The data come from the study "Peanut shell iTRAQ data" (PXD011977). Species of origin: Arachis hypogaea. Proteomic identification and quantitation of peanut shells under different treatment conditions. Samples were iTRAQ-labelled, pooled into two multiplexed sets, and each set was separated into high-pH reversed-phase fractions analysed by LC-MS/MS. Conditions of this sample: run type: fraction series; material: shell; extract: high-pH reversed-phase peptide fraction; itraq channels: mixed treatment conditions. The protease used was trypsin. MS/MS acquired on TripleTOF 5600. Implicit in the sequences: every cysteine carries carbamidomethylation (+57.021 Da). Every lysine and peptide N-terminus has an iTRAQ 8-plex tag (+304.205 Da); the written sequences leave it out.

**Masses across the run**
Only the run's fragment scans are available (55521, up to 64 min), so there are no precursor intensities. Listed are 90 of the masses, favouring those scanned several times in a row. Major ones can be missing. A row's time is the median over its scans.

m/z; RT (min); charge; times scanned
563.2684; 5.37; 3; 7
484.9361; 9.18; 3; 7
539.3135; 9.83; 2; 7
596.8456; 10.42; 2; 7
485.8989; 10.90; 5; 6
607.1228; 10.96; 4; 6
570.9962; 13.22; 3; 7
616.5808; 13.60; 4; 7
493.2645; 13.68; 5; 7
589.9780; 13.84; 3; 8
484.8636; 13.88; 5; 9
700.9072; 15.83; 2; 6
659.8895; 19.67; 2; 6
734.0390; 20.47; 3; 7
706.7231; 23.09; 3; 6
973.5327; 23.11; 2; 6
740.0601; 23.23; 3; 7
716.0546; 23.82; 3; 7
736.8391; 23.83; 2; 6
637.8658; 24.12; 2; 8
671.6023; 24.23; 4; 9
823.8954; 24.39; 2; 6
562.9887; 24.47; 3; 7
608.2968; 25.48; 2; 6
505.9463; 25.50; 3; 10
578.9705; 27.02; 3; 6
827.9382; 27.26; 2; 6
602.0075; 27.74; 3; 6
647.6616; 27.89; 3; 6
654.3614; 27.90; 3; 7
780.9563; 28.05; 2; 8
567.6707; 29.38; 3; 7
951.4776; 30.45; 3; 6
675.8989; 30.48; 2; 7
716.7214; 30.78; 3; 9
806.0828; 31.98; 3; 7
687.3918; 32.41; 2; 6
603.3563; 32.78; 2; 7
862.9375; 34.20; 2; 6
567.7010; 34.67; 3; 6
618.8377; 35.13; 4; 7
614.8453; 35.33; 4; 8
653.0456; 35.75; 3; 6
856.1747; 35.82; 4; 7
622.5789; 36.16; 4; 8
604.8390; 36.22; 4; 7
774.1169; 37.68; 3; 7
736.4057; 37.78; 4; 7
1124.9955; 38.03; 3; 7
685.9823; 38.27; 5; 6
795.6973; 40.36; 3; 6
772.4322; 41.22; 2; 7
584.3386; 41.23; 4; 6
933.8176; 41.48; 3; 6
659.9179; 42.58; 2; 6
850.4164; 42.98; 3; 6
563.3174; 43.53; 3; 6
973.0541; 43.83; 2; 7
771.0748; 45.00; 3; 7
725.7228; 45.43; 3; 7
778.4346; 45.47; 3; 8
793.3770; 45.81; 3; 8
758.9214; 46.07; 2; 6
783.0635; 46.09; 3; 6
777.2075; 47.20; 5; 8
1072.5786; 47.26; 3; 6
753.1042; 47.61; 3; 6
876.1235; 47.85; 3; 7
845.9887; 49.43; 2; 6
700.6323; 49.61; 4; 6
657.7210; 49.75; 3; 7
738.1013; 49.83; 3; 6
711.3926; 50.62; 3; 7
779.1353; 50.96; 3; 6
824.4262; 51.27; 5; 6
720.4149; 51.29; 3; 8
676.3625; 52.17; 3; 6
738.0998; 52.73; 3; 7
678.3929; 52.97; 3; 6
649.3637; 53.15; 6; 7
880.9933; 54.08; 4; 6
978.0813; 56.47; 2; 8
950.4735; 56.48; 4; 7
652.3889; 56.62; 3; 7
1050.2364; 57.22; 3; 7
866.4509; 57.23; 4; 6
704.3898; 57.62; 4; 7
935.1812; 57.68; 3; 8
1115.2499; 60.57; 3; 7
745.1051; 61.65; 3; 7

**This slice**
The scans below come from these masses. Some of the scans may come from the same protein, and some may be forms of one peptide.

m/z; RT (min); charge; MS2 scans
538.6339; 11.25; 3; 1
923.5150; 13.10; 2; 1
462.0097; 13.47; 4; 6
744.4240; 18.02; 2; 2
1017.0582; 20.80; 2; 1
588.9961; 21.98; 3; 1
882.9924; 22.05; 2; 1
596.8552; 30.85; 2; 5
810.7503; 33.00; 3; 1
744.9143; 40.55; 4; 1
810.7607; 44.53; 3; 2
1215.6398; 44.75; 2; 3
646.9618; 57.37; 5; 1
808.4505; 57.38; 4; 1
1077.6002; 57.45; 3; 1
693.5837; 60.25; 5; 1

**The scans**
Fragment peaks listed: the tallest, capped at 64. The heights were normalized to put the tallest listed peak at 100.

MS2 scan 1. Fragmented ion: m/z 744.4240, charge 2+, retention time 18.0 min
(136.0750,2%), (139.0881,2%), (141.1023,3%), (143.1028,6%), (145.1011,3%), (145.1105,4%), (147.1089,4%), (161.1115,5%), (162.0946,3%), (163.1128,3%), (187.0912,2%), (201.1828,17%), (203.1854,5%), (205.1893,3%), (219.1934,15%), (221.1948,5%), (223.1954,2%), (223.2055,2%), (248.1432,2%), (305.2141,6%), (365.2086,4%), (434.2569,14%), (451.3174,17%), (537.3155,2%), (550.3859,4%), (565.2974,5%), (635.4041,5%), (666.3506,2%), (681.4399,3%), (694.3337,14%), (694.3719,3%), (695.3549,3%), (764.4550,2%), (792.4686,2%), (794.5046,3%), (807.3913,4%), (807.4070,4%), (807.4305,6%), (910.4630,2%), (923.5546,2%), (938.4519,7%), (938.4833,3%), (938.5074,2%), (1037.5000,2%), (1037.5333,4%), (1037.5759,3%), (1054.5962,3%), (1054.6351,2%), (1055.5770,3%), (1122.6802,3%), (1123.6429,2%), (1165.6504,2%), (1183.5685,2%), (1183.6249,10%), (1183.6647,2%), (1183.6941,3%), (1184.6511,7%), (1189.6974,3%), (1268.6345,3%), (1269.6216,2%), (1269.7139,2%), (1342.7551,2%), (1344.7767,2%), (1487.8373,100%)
Peptide: EMEIMVK
Probability: 0.99
Fragment assignments:
ion	m/z
intact tag	305.2141
b1+	434.2569
y1+	451.3174
y2+	550.3859
b2+	565.2974
a3+	666.3506
y3+	681.4399
b3+	694.3337
y4+	794.5046
b4+	807.4305
a5+	910.4630
y5+	923.5546
b5+	938.4519
b6+	1037.5333
y6-NH3+	1037.5759
y6+	1054.5962
prec+	1487.8373

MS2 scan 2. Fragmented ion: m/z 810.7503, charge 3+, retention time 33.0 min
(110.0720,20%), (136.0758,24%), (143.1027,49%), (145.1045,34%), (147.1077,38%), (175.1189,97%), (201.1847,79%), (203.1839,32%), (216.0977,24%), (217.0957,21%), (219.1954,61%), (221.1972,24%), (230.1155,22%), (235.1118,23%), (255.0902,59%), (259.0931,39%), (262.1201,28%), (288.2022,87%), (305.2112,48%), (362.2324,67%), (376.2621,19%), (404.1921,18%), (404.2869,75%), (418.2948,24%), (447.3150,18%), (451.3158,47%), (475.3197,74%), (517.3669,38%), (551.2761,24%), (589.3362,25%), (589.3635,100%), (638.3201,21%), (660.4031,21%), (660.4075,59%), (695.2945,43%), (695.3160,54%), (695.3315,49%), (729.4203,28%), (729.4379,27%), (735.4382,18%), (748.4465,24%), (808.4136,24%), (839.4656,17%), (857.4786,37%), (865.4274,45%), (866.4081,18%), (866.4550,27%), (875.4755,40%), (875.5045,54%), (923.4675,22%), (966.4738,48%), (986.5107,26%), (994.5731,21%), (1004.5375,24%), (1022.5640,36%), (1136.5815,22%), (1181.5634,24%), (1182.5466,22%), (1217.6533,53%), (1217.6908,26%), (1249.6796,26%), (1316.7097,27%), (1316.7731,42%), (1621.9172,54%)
Peptide: GINASQFNLSQTGIGSFNDR
Probability: 0.99
Fragment assignments:
ion	m/z
y1+	175.1189
b1+	362.2324
y3+	404.1921
a2+	447.3150
b2+	475.3197
b3+	589.3635
b4+	660.4031
y6+	695.3160
b5-H2O+	729.4203
y7+	808.4136
b6-H2O+	857.4786
y8+	865.4274
b6+	875.4755
y9+	966.4738
a7+	994.5731
b7-H2O+	1004.5375
b7+	1022.5640
b8+	1136.5815
y11+	1181.5634
b9+	1249.6796

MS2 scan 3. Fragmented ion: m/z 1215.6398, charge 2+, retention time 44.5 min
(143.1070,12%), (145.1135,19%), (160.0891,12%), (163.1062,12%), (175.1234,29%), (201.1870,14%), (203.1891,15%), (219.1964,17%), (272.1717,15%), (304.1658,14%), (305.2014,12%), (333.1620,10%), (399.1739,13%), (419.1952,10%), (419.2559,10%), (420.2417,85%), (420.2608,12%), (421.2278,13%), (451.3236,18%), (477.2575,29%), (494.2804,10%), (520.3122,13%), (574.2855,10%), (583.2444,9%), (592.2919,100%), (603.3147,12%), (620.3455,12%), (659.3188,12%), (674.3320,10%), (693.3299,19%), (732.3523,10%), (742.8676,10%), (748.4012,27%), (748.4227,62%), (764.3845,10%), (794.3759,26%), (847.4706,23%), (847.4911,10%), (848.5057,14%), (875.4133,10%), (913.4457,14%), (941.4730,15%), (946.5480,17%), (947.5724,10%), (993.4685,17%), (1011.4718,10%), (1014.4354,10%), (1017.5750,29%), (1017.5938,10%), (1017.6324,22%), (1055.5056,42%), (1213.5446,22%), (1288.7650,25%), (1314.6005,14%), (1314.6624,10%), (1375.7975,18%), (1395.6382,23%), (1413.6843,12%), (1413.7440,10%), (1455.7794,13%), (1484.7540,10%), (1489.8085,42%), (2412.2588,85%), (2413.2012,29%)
Peptide: DGDTTFNSATVAVVGANFLAR
Probability: 0.99
Fragment assignments:
ion	m/z
b1+	420.2417
b2+	477.2575
b3-H2O+	574.2855
b3+	592.2919
y5-NH3+	603.3147
y5+	620.3455
b4+	693.3299
y7+	748.4012
b5+	794.3759
y8+	847.4706
y9+	946.5480
y10+	1017.5750
b7+	1055.5056
b9+	1213.5446
b10+	1314.6005
b11-H2O+	1395.6382
b11+	1413.6843
y15+	1489.8085

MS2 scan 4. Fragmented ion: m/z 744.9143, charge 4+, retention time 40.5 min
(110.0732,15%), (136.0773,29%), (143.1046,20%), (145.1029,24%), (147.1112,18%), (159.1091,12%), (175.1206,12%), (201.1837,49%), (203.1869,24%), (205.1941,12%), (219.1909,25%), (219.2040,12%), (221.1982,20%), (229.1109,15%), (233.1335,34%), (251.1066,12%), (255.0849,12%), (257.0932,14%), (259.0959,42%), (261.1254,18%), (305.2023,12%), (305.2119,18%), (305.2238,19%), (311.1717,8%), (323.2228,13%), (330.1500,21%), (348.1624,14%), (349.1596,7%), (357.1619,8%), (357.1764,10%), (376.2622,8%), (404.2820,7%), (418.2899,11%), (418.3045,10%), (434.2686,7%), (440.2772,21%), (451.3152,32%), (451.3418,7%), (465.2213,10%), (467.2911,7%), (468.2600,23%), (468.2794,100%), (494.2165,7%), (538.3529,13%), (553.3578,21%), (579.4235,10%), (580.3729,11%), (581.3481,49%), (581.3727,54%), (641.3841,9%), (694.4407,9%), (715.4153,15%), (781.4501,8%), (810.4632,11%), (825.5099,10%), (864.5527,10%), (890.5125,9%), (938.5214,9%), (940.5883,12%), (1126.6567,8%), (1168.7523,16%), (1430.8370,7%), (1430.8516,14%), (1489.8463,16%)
Peptide: YIPMQPYSYVFDGLDKK
Probability: 0.90
Fragment assignments:
ion	m/z
immonium Y	136.0773
intact tag	305.2119
PMQ internal	357.1619
a1+	440.2772
y1+	451.3152
b1+	468.2794
a2+	553.3578
y10++	890.5125
y5+	1168.7523
y7+	1430.8516

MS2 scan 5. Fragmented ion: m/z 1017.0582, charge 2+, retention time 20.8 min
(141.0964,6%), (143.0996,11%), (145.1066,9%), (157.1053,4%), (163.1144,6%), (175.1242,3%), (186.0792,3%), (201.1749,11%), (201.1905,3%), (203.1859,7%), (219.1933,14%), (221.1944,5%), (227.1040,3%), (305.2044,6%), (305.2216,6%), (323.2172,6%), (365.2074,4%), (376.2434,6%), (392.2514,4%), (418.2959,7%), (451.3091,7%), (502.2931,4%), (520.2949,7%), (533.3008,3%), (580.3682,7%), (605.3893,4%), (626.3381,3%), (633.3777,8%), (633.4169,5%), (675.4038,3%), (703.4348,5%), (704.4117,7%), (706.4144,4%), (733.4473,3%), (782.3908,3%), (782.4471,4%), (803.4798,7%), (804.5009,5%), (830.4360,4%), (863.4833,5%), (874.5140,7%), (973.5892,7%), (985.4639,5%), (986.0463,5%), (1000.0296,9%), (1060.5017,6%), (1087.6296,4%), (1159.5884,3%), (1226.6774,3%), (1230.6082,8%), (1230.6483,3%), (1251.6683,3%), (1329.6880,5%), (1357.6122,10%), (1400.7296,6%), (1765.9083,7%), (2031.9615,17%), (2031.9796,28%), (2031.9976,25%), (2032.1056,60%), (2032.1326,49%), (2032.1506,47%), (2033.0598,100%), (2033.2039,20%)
Peptide: SQLAVAVYDSDEK
Probability: 0.90
Fragment assignments:
ion	m/z
b1+	392.2514
y1+	451.3091
b2-H2O+	502.2931
b2+	520.2949
y2+	580.3682
a3+	605.3893
b3+	633.3777
b4+	704.4117
b5+	803.4798
b6+	874.5140
b7+	973.5892
y6+	1060.5017
y7+	1159.5884
y8+	1230.6082
b9+	1251.6683
y9+	1329.6880
y10+	1400.7296

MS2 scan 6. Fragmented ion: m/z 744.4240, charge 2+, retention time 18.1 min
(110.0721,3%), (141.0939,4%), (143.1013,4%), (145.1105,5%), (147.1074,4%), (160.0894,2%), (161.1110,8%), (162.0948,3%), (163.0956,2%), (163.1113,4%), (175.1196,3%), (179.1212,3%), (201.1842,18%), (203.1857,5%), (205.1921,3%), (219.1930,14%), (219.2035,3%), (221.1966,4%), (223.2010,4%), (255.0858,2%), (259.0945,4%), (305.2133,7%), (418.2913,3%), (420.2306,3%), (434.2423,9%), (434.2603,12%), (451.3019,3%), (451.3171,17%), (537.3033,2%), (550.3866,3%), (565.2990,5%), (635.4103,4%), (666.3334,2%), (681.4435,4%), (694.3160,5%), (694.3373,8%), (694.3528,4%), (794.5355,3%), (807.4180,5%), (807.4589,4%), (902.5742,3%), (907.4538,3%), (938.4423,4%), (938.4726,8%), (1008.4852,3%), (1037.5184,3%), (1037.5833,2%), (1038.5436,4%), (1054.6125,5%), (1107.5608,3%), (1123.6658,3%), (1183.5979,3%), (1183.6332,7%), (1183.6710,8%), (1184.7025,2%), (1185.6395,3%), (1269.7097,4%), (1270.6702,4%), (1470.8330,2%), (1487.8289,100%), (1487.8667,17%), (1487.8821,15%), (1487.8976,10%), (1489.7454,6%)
The same precursor as scan 1 and at about the same time. The peaks in common include that scan's b2+, b3+, b4+, b5+, b6+, y1+, y2+ and y6+.
Peptide: EMEIMVK
Probability: 0.98
Fragment assignments:
ion	m/z
intact tag	305.2133
b1+	434.2603
y1+	451.3171
a2+	537.3033
y2+	550.3866
b2+	565.2990
a3+	666.3334
b3+	694.3373
b4+	807.4180
b5+	938.4726
b6+	1037.5184
y6-NH3+	1037.5833
y6+	1054.6125

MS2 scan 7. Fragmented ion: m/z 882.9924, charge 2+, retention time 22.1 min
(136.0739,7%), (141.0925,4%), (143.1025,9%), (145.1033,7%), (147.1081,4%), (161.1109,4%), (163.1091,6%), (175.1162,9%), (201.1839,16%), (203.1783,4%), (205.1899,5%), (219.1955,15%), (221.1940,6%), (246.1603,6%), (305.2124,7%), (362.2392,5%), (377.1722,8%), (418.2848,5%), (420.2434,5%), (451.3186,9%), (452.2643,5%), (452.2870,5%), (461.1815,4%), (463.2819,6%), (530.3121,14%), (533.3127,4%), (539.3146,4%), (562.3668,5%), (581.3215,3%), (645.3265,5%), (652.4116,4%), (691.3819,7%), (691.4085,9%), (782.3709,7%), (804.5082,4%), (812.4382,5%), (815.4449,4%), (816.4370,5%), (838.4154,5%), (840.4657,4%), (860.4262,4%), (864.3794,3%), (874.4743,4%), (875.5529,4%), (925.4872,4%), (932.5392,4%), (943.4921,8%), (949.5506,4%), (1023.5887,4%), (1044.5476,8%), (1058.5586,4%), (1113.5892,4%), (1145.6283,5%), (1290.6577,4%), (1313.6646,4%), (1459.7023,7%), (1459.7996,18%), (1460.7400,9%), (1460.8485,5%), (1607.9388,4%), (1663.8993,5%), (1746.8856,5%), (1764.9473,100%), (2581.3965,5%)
Peptide: FSLCLTSSNK
Probability: 0.90
Fragment assignments:
ion	m/z
intact tag	305.2124
y1+	451.3186
b1+	452.2870
b2+	539.3146
b4+	812.4382
y5+	840.4657
prec-NH3++	874.4743
b7+	1113.5892

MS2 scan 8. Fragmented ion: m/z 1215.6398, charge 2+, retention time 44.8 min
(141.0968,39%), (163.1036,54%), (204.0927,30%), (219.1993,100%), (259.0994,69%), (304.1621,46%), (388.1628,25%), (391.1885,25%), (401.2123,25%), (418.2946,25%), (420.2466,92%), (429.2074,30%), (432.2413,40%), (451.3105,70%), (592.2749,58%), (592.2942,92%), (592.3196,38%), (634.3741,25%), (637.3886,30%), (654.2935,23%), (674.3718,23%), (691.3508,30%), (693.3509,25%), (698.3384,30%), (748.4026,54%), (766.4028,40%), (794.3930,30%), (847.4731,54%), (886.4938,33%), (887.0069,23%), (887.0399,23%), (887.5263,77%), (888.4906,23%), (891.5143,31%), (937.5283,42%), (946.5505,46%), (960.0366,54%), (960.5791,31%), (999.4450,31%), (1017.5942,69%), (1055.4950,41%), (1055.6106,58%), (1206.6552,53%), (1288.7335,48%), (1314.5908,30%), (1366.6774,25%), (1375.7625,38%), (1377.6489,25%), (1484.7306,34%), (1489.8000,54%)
The same precursor as scan 3 and at about the same time. Shared peaks include scan 3's b5+, b7+, b10+, y7+, y8+, y9+, y10+ and y15+.
Peptide: DGDTTFNSATVAVVGANFLAR
Probability: 0.99
Fragment assignments:
ion	m/z
b1+	420.2466
b3+	592.2942
y6-NH3+	674.3718
y7+	748.4026
b5+	794.3930
y8+	847.4731
y9+	946.5505
y10+	1017.5942
b7+	1055.4950
y13+	1288.7335
b10+	1314.5908
y14+	1375.7625
b12+	1484.7306
y15+	1489.8000

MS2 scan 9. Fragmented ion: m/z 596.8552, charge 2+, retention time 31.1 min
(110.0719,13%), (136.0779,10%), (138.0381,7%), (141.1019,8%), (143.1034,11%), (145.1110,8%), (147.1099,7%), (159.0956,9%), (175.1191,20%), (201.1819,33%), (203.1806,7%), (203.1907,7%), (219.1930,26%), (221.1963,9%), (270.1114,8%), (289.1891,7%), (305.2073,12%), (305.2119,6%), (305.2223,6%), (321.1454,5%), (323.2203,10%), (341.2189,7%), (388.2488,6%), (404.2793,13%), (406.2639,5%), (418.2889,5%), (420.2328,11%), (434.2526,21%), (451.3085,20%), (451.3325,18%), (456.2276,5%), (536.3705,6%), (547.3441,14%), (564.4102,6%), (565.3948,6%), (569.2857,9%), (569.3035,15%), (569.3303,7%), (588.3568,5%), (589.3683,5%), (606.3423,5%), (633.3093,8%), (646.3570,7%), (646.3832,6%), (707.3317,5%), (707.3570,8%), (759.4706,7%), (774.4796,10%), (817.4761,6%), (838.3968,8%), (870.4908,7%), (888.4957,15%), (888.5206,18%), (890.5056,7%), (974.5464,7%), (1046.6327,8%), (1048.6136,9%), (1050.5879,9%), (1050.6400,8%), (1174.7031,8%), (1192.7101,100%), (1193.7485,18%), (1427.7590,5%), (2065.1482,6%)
Peptide: ELLNLMR
Probability: 0.70
Close rivals: ELLLMNR (prob. 0.20)
Fragment assignments under the best match:
ion	m/z
y1+	175.1191
a1+	406.2639
b1+	434.2526
b2+	547.3441
prec-NH3++	588.3568
y5+	646.3832
y6+	759.4706
b4+	774.4796
prec+	1192.7101

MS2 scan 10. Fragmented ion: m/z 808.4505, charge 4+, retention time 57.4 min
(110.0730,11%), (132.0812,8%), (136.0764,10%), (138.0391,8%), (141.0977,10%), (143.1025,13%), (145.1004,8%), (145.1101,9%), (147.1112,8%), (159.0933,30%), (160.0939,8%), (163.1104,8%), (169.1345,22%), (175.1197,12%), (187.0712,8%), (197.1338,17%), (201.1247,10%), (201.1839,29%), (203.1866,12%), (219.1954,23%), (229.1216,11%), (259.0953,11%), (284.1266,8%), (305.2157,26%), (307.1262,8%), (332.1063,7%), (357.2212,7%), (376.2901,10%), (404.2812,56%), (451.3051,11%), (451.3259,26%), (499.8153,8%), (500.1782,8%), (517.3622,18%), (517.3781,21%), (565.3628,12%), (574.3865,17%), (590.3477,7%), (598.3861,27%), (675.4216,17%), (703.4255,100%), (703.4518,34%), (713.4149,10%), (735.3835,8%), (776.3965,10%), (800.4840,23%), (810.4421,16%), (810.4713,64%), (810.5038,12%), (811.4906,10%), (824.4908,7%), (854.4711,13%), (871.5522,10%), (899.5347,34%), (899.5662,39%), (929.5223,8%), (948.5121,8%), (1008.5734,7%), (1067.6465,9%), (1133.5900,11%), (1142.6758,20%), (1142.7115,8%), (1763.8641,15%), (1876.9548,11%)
Peptide: VIGEPVVSGLVLDESWLWHPDFK
Probability: 0.99
Fragment assignments:
ion	m/z
immonium H	110.0730
immonium W	159.0933
GE internal	187.0712
GEP internal	284.1266
DES internal	332.1063
a1+	376.2901
b1+	404.2812
y1+	451.3259
b2+	517.3622
b3+	574.3865
y2+	598.3861
b4+	703.4255
y3+	713.4149
b5+	800.4840
y4+	810.4713
a6+	871.5522
b6+	899.5347
y5-H2O+	929.5223
b8-H2O+	1067.6465
y6+	1133.5900
b9+	1142.6758
y11+	1763.8641
y12+	1876.9548

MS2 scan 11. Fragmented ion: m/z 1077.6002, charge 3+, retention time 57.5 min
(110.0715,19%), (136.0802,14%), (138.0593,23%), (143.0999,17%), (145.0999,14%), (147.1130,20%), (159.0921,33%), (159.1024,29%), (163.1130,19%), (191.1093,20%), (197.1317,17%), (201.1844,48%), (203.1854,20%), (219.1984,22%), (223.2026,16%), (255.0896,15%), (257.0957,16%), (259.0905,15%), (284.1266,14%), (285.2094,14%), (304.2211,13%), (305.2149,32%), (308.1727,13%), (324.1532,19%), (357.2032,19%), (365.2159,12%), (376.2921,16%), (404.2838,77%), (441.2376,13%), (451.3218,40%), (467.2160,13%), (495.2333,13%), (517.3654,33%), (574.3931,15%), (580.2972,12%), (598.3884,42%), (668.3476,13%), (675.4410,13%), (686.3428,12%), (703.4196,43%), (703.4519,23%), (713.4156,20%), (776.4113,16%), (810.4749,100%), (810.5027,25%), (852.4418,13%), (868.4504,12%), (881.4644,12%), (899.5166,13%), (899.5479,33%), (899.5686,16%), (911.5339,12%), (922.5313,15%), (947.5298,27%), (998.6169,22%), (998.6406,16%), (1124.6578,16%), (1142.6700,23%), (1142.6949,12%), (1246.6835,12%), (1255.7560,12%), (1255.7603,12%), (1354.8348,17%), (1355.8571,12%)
Same neutral mass as scan 10, at another charge and at about the same time. Shared peaks include scan 10's b3+, b4+, b6+, b9+, y1+, y2+, y3+ and y4+.
Peptide: VIGEPVVSGLVLDESWLWHPDFK
Probability: 0.99
Fragment assignments:
ion	m/z
immonium H	110.0715
immonium W	159.0921
GEP internal	284.1266
intact tag	305.2149
a1+	376.2921
b1+	404.2838
y1+	451.3218
b2+	517.3654
b3+	574.3931
y2+	598.3884
a4+	675.4410
b4+	703.4196
y3+	713.4156
y4+	810.4749
b6+	899.5479
y5+	947.5298
b7+	998.6169
b9-H2O+	1124.6578
b9+	1142.6700
y7+	1246.6835
b10+	1255.7560
b11+	1354.8348

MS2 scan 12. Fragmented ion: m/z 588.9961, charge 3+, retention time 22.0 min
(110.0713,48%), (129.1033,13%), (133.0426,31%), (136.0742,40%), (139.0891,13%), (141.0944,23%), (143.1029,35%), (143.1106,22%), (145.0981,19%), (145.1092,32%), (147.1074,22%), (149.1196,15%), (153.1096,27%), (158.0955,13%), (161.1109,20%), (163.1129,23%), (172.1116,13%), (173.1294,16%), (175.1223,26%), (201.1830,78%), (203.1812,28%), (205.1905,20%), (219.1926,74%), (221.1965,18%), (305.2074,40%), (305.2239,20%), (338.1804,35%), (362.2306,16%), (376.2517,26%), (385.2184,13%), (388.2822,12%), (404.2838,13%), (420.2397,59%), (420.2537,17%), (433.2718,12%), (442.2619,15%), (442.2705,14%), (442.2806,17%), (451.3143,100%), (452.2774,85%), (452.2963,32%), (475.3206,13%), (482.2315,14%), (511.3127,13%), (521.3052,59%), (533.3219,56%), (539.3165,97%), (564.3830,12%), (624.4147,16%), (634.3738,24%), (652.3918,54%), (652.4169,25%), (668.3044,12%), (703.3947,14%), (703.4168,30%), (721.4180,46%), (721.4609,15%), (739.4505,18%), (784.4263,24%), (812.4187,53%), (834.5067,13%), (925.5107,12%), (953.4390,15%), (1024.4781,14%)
Peptide: FSLCLTSSNK
Probability: 0.99
Fragment assignments:
ion	m/z
immonium C(cam)	133.0426
intact tag	305.2074
y1+	451.3143
b1+	452.2774
a2+	511.3127
b2-H2O+	521.3052
y3-H2O+	634.3738
b3+	652.3918
a4+	784.4263
b4+	812.4187
b5+	925.5107

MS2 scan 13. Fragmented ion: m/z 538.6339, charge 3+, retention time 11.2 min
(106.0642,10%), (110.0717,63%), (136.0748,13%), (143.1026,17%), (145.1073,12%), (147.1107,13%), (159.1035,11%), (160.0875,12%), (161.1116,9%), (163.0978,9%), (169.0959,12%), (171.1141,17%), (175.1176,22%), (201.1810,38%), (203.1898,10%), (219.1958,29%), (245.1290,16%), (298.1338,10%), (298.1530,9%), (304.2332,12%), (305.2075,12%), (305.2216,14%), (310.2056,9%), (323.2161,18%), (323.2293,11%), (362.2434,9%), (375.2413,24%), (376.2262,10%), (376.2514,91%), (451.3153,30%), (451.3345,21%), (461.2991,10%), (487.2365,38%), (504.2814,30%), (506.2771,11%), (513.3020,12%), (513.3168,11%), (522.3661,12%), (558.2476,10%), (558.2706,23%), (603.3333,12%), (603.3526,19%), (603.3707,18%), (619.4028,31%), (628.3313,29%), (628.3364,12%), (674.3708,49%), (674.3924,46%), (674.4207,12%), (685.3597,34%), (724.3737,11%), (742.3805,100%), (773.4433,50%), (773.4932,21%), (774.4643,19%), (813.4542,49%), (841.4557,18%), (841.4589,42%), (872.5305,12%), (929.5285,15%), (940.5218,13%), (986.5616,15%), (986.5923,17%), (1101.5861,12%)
Peptide: AHDGGVVAVELSR
Probability: 0.99
Fragment assignments:
ion	m/z
immonium H	110.0717
VA internal	171.1141
y1+	175.1176
y2-NH3+	245.1290
y3+	375.2413
b1+	376.2514
y4+	504.2814
b8++	506.2771
b2+	513.3020
y5+	603.3526
b3+	628.3364
y6+	674.3924
b4+	685.3597
b5-H2O+	724.3737
b5+	742.3805
y7+	773.4433
a6+	813.4542
b6+	841.4557
y8+	872.5305
y9+	929.5285
b7+	940.5218
y10+	986.5616
y11+	1101.5861

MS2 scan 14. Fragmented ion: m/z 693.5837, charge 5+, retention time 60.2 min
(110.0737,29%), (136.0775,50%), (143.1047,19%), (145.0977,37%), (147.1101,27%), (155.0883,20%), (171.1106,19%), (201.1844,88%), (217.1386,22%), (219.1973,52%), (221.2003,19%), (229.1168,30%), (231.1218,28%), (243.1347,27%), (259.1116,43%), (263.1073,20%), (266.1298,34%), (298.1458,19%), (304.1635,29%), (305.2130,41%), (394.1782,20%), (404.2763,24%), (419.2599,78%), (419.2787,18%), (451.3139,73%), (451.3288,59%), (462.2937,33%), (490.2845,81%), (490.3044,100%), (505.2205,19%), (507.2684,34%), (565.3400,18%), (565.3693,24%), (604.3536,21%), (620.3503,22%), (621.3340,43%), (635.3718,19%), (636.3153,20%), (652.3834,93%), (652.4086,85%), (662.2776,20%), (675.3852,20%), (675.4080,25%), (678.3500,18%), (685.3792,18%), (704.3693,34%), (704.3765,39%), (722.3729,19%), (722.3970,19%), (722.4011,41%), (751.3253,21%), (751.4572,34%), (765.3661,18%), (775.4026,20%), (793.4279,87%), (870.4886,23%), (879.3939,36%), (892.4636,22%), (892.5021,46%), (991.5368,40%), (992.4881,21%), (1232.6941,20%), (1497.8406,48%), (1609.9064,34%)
Peptide: NAMTAVVIGAHQLEENLLEFDLVSNK
Probability: 0.99
Fragment assignments:
ion	m/z
immonium H	110.0737
intact tag	305.2130
b1+	419.2599
y1+	451.3139
a2+	462.2937
b2+	490.2845
y2+	565.3693
b3+	621.3340
y3-NH3+	635.3718
y3+	652.3834
b11++	685.3792
b4-H2O+	704.3693
b4+	722.3729
y4+	751.4572
b5-H2O+	775.4026
b5+	793.4279
b14++	870.4886
b6+	892.5021
b7+	991.5368
b10+	1232.6941
b12+	1497.8406

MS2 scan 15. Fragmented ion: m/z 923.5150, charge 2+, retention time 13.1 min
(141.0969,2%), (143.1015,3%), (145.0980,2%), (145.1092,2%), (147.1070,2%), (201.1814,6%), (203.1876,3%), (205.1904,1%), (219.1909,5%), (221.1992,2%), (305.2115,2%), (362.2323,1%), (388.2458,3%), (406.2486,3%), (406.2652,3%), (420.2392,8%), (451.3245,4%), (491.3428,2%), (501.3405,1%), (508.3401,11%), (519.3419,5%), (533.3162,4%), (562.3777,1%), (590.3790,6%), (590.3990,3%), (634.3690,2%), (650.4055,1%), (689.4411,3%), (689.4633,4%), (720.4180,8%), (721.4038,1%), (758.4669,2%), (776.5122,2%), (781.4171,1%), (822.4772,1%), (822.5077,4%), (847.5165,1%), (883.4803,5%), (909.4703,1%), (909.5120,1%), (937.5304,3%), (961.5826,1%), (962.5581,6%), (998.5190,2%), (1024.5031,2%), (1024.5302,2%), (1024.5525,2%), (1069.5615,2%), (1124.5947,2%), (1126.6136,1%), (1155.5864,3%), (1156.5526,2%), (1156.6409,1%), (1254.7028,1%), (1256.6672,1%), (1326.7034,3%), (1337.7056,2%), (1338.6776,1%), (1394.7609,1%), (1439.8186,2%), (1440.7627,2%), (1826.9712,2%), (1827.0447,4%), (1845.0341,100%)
Peptide: DITFQN[Deamidated]TAGAAK
Probability: 0.80
Fragment assignments:
ion	m/z
intact tag	305.2115
b1+	420.2392
y1+	451.3245
b2+	533.3162
b3+	634.3690
y4+	650.4055
y6+	822.5077
b5+	909.5120
y7+	937.5304
b6+	1024.5302

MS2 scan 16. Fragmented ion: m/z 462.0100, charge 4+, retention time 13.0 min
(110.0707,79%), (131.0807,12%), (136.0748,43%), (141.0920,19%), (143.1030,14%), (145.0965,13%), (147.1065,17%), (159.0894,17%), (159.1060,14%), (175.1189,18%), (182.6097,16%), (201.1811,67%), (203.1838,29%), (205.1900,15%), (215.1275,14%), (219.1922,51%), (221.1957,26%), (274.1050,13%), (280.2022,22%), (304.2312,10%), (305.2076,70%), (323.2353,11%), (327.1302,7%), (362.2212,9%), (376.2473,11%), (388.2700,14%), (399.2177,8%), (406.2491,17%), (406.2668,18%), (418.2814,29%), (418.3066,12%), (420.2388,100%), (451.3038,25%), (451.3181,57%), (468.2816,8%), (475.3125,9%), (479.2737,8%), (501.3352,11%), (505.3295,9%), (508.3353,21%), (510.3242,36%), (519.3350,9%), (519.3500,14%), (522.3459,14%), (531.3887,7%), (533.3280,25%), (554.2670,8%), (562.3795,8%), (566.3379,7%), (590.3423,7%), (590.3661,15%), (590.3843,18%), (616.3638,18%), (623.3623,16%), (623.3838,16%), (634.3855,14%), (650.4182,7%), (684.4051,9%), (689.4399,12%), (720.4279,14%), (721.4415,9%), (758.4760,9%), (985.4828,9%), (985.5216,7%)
Peptide: DITFQNTAGAAK
Probability: 0.90
Fragment assignments:
ion	m/z
b1+	420.2388
y1+	451.3181
a2+	505.3295
y2+	522.3459
b2+	533.3280
b3-H2O+	616.3638
y4+	650.4182
y5+	721.4415

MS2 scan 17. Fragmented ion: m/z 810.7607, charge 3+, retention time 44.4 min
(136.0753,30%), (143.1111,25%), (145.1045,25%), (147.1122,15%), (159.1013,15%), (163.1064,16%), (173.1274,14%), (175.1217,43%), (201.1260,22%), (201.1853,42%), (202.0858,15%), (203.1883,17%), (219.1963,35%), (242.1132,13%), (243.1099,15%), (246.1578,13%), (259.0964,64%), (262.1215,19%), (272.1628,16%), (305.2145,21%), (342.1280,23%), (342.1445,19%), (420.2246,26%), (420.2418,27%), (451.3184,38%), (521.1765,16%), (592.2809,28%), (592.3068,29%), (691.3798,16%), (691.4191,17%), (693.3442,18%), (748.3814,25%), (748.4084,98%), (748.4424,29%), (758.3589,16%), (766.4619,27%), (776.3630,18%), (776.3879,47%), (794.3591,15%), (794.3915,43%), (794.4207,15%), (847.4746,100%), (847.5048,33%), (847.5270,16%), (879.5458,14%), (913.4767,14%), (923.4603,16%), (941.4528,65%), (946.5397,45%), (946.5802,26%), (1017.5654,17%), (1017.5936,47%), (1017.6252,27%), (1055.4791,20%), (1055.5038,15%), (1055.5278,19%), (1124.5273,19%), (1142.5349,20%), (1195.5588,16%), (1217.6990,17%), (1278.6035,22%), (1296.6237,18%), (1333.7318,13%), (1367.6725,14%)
Same neutral mass as scan 3, at another charge and at about the same time. Recurring here: that scan's b3+, b4+, b5+, b7+, y7+, y8+, y9+ and y10+.
Peptide: DGDTTFNSATVAVVGANFLAR
Probability: 0.99
Fragment assignments:
ion	m/z
y1+	175.1217
GAN internal	243.1099
y2+	246.1578
ATV internal	272.1628
intact tag	305.2145
b1+	420.2418
b3+	592.2809
y6+	691.3798
b4+	693.3442
y7+	748.4084
b5-H2O+	776.3630
b5+	794.3915
y8+	847.4746
b6-H2O+	923.4603
b6+	941.4528
y9+	946.5397
y10+	1017.5936
b7+	1055.5038
b8-H2O+	1124.5273
b8+	1142.5349
b9-H2O+	1195.5588
y12+	1217.6990
b10-H2O+	1296.6237

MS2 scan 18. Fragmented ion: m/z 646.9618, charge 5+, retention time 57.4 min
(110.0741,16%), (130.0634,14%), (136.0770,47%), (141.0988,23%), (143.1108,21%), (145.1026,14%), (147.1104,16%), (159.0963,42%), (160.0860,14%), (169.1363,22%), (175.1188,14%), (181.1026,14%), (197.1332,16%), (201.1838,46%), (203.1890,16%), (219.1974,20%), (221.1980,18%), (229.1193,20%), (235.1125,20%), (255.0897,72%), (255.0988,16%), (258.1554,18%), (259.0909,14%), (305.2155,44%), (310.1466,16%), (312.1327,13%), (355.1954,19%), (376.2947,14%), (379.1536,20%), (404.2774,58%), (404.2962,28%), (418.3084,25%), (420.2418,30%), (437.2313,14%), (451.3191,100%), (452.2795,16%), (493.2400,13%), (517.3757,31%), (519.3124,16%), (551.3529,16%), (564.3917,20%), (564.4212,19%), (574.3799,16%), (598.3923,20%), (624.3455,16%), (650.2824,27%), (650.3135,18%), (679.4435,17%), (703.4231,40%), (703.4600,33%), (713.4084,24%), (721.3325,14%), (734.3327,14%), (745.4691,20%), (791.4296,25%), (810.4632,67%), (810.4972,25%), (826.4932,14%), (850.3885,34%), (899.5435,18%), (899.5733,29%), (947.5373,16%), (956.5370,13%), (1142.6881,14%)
The same neutral mass as scan 10, at another charge and at about the same time. Recurring here: that scan's b3+, b4+, b6+, b9+, y1+, y2+, y3+ and y4+.
Peptide: VIGEPVVSGLVLDESWLWHPDFK
Probability: 0.90
Fragment assignments:
ion	m/z
immonium H	110.0741
b1+	404.2774
y1+	451.3191
b3+	574.3799
y2+	598.3923
b4+	703.4231
y3+	713.4084
y4+	810.4632
b6+	899.5435
y5+	947.5373
b9+	1142.6881

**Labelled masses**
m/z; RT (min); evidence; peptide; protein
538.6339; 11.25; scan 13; AHDGGVVAVELSR; Uncharacterized protein (A0A444YJA2)
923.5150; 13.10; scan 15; DITFQN[Deamidated]TAGAAK (uncertain); Pectinesterase (A0A445EHF2), if the peptide is right
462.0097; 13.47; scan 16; DITFQNTAGAAK; Pectinesterase (A0A445EHF2)
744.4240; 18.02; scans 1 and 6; EMEIMVK; dihydropyrimidinase (A0A445C471)
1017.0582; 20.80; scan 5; SQLAVAVYDSDEK; Glycosyl hydrolase family 13 catalytic domain-containing protein (A0A445BGR2)
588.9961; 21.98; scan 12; FSLCLTSSNK; Peptidase A1 domain-containing protein (A0A445DK78)
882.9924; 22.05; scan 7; FSLCLTSSNK; Peptidase A1 domain-containing protein (A0A445DK78)
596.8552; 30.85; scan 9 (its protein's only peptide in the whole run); ELLNLMR (uncertain); RRM domain-containing protein (A0A444ZB65), if the peptide is right (rests on one peptide)
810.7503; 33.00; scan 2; GINASQFNLSQTGIGSFNDR; Glycosyl hydrolase family 13 catalytic domain-containing protein (A0A445BGR2)
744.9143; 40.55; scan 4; YIPMQPYSYVFDGLDKK; dihydropyrimidinase (A0A445C471)
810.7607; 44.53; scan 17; DGDTTFNSATVAVVGANFLAR; Pectinesterase (A0A445EHF2)
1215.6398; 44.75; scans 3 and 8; DGDTTFNSATVAVVGANFLAR; Pectinesterase (A0A445EHF2)
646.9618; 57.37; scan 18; VIGEPVVSGLVLDESWLWHPDFK; dihydropyrimidinase (A0A445C471)
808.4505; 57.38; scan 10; VIGEPVVSGLVLDESWLWHPDFK; dihydropyrimidinase (A0A445C471)
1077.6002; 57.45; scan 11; VIGEPVVSGLVLDESWLWHPDFK; dihydropyrimidinase (A0A445C471)
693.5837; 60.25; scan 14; NAMTAVVIGAHQLEENLLEFDLVSNK; Peptidase A1 domain-containing protein (A0A445DK78)

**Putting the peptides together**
- Scans 1, 4, 6, 10, 11 and 18: 3 peptides of dihydropyrimidinase (Ahy_A07g031496, A0A445C471). These scans cover residues 185-191, 308-330 and 501-517 of its 536 residues.
- Scans 2 and 5: 2 peptides of Glycosyl hydrolase family 13 catalytic domain-containing protein (Ahy_A09g042770, A0A445BGR2). These scans cover residues 171-183 and 600-619 of its 963 residues.
- Scans 3, 8, 16 and 17: 2 peptides of Pectinesterase (Ahy_A02g009573, A0A445EHF2). These scans cover residues 360-392 of its 600 residues. Scan 15 may belong here too.
- Scans 7, 12 and 14: 2 peptides of Peptidase A1 domain-containing protein (Ahy_A04g021276, A0A445DK78). These scans cover residues 193-202 and 381-406 of its 425 residues.